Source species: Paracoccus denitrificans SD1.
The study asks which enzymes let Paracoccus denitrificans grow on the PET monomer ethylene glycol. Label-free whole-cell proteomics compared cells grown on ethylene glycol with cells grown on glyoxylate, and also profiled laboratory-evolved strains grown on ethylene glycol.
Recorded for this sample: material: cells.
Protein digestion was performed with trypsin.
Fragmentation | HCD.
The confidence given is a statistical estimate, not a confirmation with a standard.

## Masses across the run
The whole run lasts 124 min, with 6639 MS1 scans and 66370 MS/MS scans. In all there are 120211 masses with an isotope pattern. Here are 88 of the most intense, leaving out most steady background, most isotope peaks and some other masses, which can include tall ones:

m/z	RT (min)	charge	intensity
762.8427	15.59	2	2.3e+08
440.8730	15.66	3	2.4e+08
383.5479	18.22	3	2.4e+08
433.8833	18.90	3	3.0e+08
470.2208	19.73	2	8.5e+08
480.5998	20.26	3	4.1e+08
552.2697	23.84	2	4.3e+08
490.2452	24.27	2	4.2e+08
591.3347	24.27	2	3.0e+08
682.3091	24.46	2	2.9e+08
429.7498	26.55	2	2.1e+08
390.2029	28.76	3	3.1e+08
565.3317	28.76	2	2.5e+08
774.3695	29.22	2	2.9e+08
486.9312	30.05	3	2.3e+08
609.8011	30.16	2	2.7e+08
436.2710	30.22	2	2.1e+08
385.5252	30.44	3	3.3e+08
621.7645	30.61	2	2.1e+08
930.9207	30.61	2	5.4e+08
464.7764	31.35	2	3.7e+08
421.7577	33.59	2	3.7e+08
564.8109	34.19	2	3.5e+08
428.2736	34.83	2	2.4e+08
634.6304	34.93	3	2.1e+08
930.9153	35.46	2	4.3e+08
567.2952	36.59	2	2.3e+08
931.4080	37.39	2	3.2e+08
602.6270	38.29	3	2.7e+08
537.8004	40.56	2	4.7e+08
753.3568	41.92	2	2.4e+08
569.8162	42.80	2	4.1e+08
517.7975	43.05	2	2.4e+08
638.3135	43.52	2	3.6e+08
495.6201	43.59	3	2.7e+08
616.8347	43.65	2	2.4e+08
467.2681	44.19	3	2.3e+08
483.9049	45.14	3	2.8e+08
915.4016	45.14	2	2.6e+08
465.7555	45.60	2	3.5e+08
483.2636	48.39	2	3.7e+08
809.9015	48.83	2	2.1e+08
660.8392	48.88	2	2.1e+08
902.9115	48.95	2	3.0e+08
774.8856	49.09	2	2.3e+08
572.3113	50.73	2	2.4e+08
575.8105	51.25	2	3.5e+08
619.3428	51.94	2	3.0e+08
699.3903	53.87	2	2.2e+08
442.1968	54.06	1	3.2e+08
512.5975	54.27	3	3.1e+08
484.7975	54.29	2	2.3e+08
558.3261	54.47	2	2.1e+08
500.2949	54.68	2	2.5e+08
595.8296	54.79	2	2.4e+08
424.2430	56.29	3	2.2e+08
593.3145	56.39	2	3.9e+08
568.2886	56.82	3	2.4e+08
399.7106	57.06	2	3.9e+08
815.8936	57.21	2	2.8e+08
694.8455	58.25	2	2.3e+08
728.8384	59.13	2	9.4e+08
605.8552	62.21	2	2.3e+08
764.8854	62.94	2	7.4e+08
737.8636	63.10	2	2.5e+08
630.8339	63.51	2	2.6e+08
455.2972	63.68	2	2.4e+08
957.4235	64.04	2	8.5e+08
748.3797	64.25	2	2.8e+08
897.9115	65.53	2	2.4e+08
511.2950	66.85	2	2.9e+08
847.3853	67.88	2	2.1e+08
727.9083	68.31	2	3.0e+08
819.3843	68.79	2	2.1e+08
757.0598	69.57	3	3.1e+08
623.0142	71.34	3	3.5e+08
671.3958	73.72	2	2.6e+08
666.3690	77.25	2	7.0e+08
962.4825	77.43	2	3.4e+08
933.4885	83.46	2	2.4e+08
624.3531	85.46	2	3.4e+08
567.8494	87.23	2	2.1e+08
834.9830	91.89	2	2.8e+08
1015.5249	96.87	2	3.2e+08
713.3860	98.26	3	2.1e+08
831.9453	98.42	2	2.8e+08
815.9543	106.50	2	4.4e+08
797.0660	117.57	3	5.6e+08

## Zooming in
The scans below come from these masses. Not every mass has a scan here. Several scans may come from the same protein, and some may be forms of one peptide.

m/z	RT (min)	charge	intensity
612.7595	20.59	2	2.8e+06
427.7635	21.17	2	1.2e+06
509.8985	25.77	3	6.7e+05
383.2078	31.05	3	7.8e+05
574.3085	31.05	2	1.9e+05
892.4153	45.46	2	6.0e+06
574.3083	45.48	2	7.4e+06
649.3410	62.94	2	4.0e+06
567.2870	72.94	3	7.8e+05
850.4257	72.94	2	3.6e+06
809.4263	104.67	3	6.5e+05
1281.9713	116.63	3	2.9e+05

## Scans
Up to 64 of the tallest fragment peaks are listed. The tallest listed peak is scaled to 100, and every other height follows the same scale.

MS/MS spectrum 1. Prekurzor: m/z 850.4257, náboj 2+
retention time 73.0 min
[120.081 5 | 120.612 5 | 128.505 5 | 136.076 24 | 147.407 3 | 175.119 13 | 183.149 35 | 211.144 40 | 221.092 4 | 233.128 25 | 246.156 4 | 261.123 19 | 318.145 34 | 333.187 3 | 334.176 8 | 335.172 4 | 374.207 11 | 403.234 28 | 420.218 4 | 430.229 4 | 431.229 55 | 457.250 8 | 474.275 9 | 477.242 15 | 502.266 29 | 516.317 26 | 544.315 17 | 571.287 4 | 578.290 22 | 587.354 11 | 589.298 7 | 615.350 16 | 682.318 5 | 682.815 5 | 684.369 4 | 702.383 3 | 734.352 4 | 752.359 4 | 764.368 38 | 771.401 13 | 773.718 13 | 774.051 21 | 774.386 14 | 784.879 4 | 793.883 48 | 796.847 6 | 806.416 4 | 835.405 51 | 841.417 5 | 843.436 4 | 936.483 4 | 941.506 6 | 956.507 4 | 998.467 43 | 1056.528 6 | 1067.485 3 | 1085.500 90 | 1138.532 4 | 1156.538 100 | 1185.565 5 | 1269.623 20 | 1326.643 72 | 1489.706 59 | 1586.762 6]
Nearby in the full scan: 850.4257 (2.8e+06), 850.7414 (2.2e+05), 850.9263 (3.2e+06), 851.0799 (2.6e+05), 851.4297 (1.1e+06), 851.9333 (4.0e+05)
Annotation:
175.119 y(1)
246.156 y(2)
333.187 y(3)
420.218 y(4)
477.242 y(5)
578.290 y(6)
764.368 y(7)
835.405 y(8)
998.467 y(9)
1085.500 y(10)
1156.538 y(11)
1269.623 y(12)
1326.643 y(13)
1489.706 y(14)
1586.762 y(15)
793.883 y(15)(2+)
211.144 b(2)
374.207 b(3)
431.229 b(4)
544.315 b(5)
615.350 b(6)
702.383 b(7)
936.483 b(9)
1067.485 y(10)-18
1138.532 y(11)-18
784.879 y(15)-18(2+)
684.369 b(7)-18
183.149 a(2)
403.234 a(4)
516.317 a(5)
587.354 a(6)
841.417 precursor-18(2+)
221.092 internal YG
233.128 internal PY-28
261.123 internal PY
318.145 internal PYG
334.176 internal YGL
502.266 internal PYGLA
589.298 internal PYGLAS
136.076 Imm-Y
Assignment: LPYGLASYAWTGSSAR
ID confidence: 0.99
Source protein: Succinate semialdehyde dehydrogenase (Pden_4416, A1BAD6)

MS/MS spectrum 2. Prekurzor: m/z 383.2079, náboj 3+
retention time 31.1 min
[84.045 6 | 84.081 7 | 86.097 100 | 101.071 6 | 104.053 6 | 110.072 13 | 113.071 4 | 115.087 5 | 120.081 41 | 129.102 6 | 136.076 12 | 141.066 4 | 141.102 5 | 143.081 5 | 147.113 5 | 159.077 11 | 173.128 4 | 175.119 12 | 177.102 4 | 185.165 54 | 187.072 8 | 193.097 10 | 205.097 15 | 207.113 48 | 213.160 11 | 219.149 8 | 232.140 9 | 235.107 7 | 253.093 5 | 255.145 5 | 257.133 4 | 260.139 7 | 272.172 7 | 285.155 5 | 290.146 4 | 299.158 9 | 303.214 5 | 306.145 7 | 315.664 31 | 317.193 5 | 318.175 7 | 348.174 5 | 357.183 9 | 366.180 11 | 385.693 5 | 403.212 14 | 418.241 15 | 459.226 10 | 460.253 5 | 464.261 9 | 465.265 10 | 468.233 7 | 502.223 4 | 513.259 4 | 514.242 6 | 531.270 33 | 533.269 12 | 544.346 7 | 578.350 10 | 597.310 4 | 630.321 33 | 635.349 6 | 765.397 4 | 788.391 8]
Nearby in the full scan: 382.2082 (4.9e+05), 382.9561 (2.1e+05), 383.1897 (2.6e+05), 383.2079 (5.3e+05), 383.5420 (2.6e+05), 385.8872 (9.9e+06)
Annotation:
175.119 y(1)
290.146 y(2)
460.253 y(4)
788.391 y(7)
385.693 y(7)-18(2+)
84.045 Imm-E-18
86.097 Imm-L/I
101.071 Imm-Q
120.081 Imm-F
Assignment: FLVQEAVADR
ID confidence: 0.90
Source protein: Succinate semialdehyde dehydrogenase (Pden_4416, A1BAD6)

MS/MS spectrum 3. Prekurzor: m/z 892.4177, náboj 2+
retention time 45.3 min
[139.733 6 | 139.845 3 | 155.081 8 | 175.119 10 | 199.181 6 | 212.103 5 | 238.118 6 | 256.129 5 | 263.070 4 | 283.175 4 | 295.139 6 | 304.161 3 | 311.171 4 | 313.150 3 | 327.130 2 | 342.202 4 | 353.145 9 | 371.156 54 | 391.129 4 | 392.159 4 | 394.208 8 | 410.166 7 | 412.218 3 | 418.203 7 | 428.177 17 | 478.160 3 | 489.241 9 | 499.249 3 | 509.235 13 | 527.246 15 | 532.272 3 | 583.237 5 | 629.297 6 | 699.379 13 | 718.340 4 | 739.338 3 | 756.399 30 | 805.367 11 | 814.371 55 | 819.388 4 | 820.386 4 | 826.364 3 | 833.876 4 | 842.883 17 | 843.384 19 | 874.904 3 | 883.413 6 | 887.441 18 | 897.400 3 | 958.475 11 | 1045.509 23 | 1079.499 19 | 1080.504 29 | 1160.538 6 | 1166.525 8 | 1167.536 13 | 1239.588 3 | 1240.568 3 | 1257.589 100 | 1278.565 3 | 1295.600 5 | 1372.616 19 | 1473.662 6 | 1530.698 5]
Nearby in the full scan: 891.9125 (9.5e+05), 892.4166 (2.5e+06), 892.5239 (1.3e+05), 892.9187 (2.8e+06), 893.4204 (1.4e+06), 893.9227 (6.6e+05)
Annotation:
175.119 y(1)
304.161 y(2)
418.203 y(3)
489.241 y(4)
699.379 y(6)
756.399 y(7)
887.441 y(8)
958.475 y(9)
1045.509 y(10)
1160.538 y(11)
1257.589 y(12)
629.297 y(12)(2+)
1372.616 y(13)
1473.662 y(14)
1530.698 y(15)
814.371 y(16)(2+)
842.883 y(17)(2+)
311.171 b(4)
412.218 b(5)
527.246 b(6)
826.364 b(9)
897.400 b(10)
1295.600 b(14)
1239.588 y(12)-18
1240.568 y(12)-17
805.367 y(16)-18(2+)
833.876 y(17)-18(2+)
394.208 b(5)-18
509.235 b(6)-18
283.175 a(4)
499.249 a(6)
883.413 precursor-18(2+)
155.081 internal GP
212.103 internal GPG
238.118 internal PGT-18
256.129 internal PGT
313.150 internal GPGT
371.156 internal PGTD
583.237 internal PGTDPD
843.384 y(17)(2+) iso1
Assignment: VGPGTDPDSAMGPLANER
ID confidence: 0.99
Source protein: Succinate semialdehyde dehydrogenase (Pden_4416, A1BAD6)
Apparently also in the isolation window: LLDM[+15.9949]QSPYTADEIDR [z=2] - b(3) 342.202, y(4) 532.272, y(6) 718.340, y(7) 819.388, y(9) 1079.499, y(10) 1166.525

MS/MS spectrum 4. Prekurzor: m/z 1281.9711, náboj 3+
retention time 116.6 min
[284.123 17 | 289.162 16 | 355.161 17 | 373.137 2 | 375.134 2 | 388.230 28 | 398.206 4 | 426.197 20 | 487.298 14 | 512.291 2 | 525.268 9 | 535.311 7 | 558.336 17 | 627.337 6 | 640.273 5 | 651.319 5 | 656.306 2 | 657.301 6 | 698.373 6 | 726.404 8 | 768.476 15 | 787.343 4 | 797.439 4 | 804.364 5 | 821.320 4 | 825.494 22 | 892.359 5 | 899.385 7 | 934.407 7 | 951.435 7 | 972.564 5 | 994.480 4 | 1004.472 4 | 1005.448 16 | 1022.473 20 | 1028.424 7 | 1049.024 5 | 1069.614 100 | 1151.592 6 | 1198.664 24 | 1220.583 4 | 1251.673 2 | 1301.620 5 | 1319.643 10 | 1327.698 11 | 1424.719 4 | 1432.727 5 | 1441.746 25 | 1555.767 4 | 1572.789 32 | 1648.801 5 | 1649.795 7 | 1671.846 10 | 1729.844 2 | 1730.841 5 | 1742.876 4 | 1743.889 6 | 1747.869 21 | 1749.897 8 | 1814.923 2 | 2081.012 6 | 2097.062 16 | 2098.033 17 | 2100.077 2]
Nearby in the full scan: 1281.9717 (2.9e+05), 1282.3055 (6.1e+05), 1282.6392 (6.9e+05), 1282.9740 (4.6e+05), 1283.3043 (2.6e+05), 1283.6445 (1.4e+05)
Annotation:
289.162 y(2)
388.230 y(3)
487.298 y(4)
558.336 y(5)
768.476 y(7)
825.494 y(8)
972.564 y(9)
1069.614 y(10)
535.311 y(10)(2+)
1198.664 y(11)
1327.698 y(12)
1441.746 y(13)
1572.789 y(14)
1671.846 y(15)
1742.876 y(16)
2097.062 y(20)
1049.024 y(20)(2+)
657.301 b(6)
804.364 b(7)
951.435 b(8)
1022.473 b(9)
1220.583 b(11)
1319.643 b(12)
1432.727 b(13)
1648.801 b(15)
1747.869 b(16)
1424.719 y(13)-17
1555.767 y(14)-17
640.273 b(6)-17
787.343 b(7)-17
934.407 b(8)-17
1005.448 b(9)-17
1301.620 b(12)-18
1729.844 b(16)-18
1730.841 b(16)-17
994.480 a(9)
284.123 internal PAD
355.161 internal PADA
373.137 internal NEE
375.134 internal MNE
426.197 internal PADAA
525.268 internal PADAAV
627.337 internal PTVLTD
1649.795 b(15) iso1
1743.889 y(16) iso1
Assignment: IGNEGWFFAPTVLTDVPADAAVMNEEPFGPIAVVNR
ID confidence: 0.99
Source protein: Succinate semialdehyde dehydrogenase (Pden_4416, A1BAD6)

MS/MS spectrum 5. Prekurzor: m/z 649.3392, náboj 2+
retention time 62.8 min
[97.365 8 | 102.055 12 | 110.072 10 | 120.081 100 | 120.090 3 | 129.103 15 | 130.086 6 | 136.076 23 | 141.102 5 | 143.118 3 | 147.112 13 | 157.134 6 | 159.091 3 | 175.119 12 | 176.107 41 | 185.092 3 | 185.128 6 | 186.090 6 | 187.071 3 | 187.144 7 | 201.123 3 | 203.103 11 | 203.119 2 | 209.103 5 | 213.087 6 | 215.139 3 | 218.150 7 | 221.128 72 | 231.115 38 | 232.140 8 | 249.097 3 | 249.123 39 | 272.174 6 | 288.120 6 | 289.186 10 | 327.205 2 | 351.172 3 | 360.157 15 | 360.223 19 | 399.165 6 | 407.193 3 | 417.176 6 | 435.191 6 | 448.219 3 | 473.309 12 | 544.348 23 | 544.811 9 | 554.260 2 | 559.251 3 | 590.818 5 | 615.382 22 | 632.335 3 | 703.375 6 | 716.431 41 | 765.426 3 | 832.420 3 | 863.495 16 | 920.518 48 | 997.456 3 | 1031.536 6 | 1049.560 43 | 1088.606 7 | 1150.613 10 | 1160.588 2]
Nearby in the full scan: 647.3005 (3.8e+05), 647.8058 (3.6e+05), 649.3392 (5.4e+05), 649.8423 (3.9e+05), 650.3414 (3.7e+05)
Annotation:
147.112 y(1)
218.150 y(2)
289.186 y(3)
360.223 y(4)
473.309 y(5)
544.348 y(6)
615.382 y(7)
716.431 y(8)
863.495 y(9)
920.518 y(10)
1049.560 y(11)
1150.613 y(12)
249.123 b(2)
435.191 b(4)
129.103 y(1)-18
130.086 y(1)-17
201.123 y(2)-17
231.115 b(2)-18
360.157 b(3)-18
417.176 b(4)-18
221.128 a(2)
407.193 a(4)
157.134 internal AL-28
185.128 internal AL
187.071 internal EG
288.120 internal TEG
327.205 internal AALA
102.055 Imm-E
120.081 Imm-F
Assignment: FTEGFTAALAAAK
ID confidence: 0.90
Source protein: Succinate semialdehyde dehydrogenase (Pden_4416, A1BAD6)

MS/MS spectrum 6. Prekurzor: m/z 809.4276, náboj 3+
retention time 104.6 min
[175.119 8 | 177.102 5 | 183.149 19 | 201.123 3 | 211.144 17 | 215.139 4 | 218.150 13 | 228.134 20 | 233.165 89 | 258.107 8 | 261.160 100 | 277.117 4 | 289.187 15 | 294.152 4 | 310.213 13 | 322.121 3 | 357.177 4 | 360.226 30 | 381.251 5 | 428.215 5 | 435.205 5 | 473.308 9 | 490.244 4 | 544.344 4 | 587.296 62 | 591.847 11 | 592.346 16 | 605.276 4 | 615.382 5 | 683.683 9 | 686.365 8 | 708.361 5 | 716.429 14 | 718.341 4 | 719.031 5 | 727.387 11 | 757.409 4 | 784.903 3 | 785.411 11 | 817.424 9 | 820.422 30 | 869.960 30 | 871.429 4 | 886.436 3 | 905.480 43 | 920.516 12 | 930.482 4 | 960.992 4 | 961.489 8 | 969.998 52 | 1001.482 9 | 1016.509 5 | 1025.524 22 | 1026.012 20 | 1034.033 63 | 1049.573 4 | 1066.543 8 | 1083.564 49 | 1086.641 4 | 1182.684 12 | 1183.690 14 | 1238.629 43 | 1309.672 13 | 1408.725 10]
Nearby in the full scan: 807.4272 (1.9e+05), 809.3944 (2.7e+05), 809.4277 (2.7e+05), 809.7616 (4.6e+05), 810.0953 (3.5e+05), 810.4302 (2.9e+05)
Against scan 5, this peptide measures about 1128.60 Da heavier. The peaks in common include that scan's y(2), y(3), y(5), y(6), y(7), y(8) and y(10).
Annotation:
218.150 y(2)
289.187 y(3)
473.308 y(5)
544.344 y(6)
615.382 y(7)
716.429 y(8)
920.516 y(10)
727.387 y(14)(2+)
784.903 y(15)(2+)
820.422 y(16)(2+)
869.960 y(17)(2+)
905.480 y(18)(2+)
969.998 y(19)(2+)
1083.564 y(21)(2+)
261.160 b(2)
360.226 b(3)
1034.033 b(19)(2+)
201.123 y(2)-17
960.992 y(19)-18(2+)
961.489 y(19)-17(2+)
1025.524 b(19)-17(2+)
233.165 a(2)
228.134 internal VQ
258.107 internal QE
357.177 internal VQE
428.215 internal VQEA
490.244 internal ADRF
Assignment: FLVQEAVADRFTEGFTAALAAAK
ID confidence: 0.99
Source protein: Succinate semialdehyde dehydrogenase (Pden_4416, A1BAD6)

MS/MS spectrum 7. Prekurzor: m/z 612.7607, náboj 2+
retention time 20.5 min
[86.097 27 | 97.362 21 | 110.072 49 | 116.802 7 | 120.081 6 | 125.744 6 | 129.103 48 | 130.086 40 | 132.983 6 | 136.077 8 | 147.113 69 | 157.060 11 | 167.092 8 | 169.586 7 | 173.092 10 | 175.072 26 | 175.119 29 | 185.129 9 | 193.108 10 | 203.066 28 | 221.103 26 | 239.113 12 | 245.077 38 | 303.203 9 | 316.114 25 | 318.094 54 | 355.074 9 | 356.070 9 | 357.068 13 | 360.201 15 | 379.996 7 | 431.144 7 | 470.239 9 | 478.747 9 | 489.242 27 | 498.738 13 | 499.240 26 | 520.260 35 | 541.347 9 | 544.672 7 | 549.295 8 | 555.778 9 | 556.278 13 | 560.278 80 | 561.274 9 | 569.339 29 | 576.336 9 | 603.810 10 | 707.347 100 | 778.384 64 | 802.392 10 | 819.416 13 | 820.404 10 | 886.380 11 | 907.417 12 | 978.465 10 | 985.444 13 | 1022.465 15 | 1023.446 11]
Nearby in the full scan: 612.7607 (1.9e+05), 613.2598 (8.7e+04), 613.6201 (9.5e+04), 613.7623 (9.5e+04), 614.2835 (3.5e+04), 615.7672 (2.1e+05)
Annotation:
175.119 y(1)
360.201 y(3)
489.242 y(4)
560.278 y(5)
707.347 y(6)
778.384 y(7)
1022.465 y(9)
203.066 b(2)
318.094 b(3)
175.072 a(2)
316.114 internal DEA
431.144 internal DDEA
120.081 Imm-F
Assignment: SDDEAFAEANR
ID confidence: 0.99
Source protein: Succinate semialdehyde dehydrogenase (Pden_4416, A1BAD6)

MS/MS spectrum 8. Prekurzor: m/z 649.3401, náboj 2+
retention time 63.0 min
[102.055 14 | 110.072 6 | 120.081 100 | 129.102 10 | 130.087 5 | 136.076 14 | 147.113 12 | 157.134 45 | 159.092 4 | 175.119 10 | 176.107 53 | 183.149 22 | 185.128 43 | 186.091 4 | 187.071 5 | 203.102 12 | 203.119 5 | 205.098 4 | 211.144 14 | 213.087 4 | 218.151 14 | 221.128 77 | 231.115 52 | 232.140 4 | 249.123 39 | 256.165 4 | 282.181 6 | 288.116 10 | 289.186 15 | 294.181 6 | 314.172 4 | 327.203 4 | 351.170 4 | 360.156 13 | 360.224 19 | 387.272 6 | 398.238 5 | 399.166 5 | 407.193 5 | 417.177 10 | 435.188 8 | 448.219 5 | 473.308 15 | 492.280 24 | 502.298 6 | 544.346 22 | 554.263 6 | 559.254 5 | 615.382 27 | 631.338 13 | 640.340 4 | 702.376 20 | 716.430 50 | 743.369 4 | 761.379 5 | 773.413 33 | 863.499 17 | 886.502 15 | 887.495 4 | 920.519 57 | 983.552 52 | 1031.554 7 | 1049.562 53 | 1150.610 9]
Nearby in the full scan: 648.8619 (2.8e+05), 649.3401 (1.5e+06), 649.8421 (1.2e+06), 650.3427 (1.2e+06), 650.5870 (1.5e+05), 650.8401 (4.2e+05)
Same precursor as scan 5 and at about the same time. Shared peaks include scan 5's y(5), y(6), y(7), y(8), y(9), y(10), y(11) and y(12).
Annotation:
147.113 y(1)
218.151 y(2)
289.186 y(3)
360.224 y(4)
473.308 y(5)
544.346 y(6)
615.382 y(7)
716.430 y(8)
863.499 y(9)
920.519 y(10)
1049.562 y(11)
1150.610 y(12)
249.123 b(2)
435.188 b(4)
129.102 y(1)-18
130.087 y(1)-17
1031.554 y(11)-18
231.115 b(2)-18
360.156 b(3)-18
417.177 b(4)-18
221.128 a(2)
407.193 a(4)
640.340 precursor-18(2+)
187.071 internal EG
205.098 internal GF
256.165 internal AAL
327.203 internal AALA
102.055 Imm-E
120.081 Imm-F
Assignment: FTEGFTAALAAAK
ID confidence: 0.99
Source protein: Succinate semialdehyde dehydrogenase (Pden_4416, A1BAD6)
Apparently also in the isolation window: ALEPLAAEDIVR [z=2] - y(1) 175.119, b(2) 185.128, b(3) 314.172, y(3) 387.272, y(4) 502.298, y(5) 631.338, y(6) 702.376, y(7) 773.413, y(8) 886.502, y(9) 983.552

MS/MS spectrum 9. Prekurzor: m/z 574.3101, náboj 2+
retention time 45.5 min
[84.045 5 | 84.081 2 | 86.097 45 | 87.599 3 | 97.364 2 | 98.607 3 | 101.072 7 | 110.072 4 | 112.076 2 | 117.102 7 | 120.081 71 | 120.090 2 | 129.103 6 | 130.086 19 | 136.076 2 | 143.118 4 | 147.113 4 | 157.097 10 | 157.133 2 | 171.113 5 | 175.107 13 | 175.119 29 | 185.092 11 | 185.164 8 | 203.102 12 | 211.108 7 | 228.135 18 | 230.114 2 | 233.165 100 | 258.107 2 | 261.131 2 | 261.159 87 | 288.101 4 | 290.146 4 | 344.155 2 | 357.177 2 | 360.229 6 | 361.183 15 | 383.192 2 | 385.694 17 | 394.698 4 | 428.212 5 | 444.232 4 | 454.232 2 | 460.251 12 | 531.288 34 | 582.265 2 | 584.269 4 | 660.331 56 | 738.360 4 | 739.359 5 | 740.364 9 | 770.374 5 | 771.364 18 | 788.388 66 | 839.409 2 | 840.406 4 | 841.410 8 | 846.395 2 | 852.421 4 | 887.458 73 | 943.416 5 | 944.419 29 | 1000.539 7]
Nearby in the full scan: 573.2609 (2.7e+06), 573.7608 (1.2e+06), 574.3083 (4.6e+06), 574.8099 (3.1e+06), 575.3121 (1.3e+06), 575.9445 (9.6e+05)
The same neutral mass as scan 2, in a different charge state, but 14 min later. Recurring here: that scan's y(1), y(2), y(4) and y(7).
Annotation:
175.119 y(1)
290.146 y(2)
361.183 y(3)
460.251 y(4)
531.288 y(5)
660.331 y(6)
788.388 y(7)
394.698 y(7)(2+)
887.458 y(8)
444.232 y(8)(2+)
1000.539 y(9)
261.159 b(2)
360.229 b(3)
344.155 y(3)-17
770.374 y(7)-18
771.364 y(7)-17
385.694 y(7)-18(2+)
233.165 a(2)
143.118 internal AV-28
171.113 internal AV
228.135 internal VQ
230.114 internal QE-28
258.107 internal QE
357.177 internal VQE
428.212 internal VQEA
84.045 Imm-E-18
86.097 Imm-L/I
101.072 Imm-Q
120.081 Imm-F
Assignment: FLVQEAVADR
ID confidence: 0.99
Source protein: Succinate semialdehyde dehydrogenase (Pden_4416, A1BAD6)

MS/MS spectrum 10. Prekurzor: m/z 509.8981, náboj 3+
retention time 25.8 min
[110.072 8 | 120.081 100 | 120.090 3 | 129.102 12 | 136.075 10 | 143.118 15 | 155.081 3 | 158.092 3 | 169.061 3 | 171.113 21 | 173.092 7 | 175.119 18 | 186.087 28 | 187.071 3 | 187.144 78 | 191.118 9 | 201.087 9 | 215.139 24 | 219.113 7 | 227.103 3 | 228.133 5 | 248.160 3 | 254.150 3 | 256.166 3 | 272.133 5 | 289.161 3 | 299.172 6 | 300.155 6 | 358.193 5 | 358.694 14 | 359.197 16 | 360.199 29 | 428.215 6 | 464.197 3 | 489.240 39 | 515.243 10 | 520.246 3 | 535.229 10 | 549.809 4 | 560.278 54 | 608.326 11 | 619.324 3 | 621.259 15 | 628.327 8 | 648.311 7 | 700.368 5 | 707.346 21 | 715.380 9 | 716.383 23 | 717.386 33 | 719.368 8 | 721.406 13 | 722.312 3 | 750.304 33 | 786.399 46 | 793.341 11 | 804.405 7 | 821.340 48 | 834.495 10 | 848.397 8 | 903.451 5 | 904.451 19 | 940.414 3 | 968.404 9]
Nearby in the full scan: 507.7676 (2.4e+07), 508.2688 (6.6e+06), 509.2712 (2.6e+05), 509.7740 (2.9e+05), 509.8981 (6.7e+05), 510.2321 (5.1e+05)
Against scan 7, this peptide measures about 303.17 Da heavier. Shared peaks include scan 7's y(1), y(3), y(4), y(5) and y(6). Moved by the same mass: scan 7's b(3) to 621.259 (b(5) here).
Annotation:
175.119 y(1)
289.161 y(2)
360.199 y(3)
489.240 y(4)
560.278 y(5)
707.346 y(6)
621.259 b(5)
750.304 b(6)
821.340 b(7)
968.404 b(8)
158.092 y(1)-17
272.133 y(2)-17
722.312 a(6)
793.341 a(7)
940.414 a(8)
120.081 Imm-F
Assignment: FRSDDEAFAEANR
ID confidence: 0.99
Source protein: Succinate semialdehyde dehydrogenase (Pden_4416, A1BAD6)
Apparently also in the isolation window: GQILSSSVTK [z=2] - b(2) 186.087, y(2) 248.160, b(3) 299.172, y(6) 608.326, y(7) 721.406, y(8) 834.495

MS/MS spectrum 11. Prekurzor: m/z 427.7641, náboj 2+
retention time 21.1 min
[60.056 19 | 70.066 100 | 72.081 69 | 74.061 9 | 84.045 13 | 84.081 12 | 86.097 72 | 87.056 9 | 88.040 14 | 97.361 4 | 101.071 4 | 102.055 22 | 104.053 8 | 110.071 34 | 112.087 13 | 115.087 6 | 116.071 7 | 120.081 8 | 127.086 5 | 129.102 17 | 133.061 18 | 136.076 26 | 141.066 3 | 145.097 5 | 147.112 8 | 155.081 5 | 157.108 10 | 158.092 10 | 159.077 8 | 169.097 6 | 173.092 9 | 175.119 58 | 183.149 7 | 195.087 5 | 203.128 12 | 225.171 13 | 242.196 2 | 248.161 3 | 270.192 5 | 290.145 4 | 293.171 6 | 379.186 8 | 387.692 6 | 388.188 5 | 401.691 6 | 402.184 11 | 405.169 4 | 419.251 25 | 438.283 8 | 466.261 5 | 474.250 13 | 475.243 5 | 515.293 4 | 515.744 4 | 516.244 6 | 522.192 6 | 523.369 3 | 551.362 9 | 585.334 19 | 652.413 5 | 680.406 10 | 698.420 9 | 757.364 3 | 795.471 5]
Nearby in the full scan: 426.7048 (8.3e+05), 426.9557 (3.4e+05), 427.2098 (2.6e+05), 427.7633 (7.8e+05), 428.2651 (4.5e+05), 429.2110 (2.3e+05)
Annotation:
175.119 y(1)
585.334 y(5)
293.171 y(5)(2+)
698.420 y(6)
270.192 b(2)
438.283 b(4)
551.362 b(5)
680.406 b(6)
157.108 y(1)-18
158.092 y(1)-17
242.196 a(2)
523.369 a(5)
652.413 a(6)
419.251 precursor-17(2+)
70.066 Imm-P
84.045 Imm-E-18
86.097 Imm-L/I
102.055 Imm-E
112.087 Imm-R-17
Assignment: RIPAIER
ID confidence: 0.98
Source protein: Succinate semialdehyde dehydrogenase (Pden_4416, A1BAD6)

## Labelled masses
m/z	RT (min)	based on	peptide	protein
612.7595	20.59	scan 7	SDDEAFAEANR	Succinate semialdehyde dehydrogenase (A1BAD6)
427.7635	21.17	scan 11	RIPAIER	Succinate semialdehyde dehydrogenase (A1BAD6)
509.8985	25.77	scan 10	FRSDDEAFAEANR	Succinate semialdehyde dehydrogenase (A1BAD6)
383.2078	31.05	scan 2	FLVQEAVADR	Succinate semialdehyde dehydrogenase (A1BAD6)
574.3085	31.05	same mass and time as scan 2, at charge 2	FLVQEAVADR	Succinate semialdehyde dehydrogenase (A1BAD6)
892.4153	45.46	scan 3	VGPGTDPDSAMGPLANER	Succinate semialdehyde dehydrogenase (A1BAD6)
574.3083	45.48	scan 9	FLVQEAVADR	Succinate semialdehyde dehydrogenase (A1BAD6)
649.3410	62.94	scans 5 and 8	FTEGFTAALAAAK	Succinate semialdehyde dehydrogenase (A1BAD6)
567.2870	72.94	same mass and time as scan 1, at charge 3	LPYGLASYAWTGSSAR	Succinate semialdehyde dehydrogenase (A1BAD6)
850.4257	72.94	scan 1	LPYGLASYAWTGSSAR	Succinate semialdehyde dehydrogenase (A1BAD6)
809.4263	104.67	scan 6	FLVQEAVADRFTEGFTAALAAAK	Succinate semialdehyde dehydrogenase (A1BAD6)
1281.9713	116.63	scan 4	IGNEGWFFAPTVLTDVPADAAVMNEEPFGPIAVVNR	Succinate semialdehyde dehydrogenase (A1BAD6)

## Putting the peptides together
- Scans 1, 2, 3, 4, 5, 6, 7, 8, 9, 10 and 11: 9 peptides of Succinate semialdehyde dehydrogenase (Pden_4416, A1BAD6). These scans cover residues 290-337 and 356-420 of its 477 residues.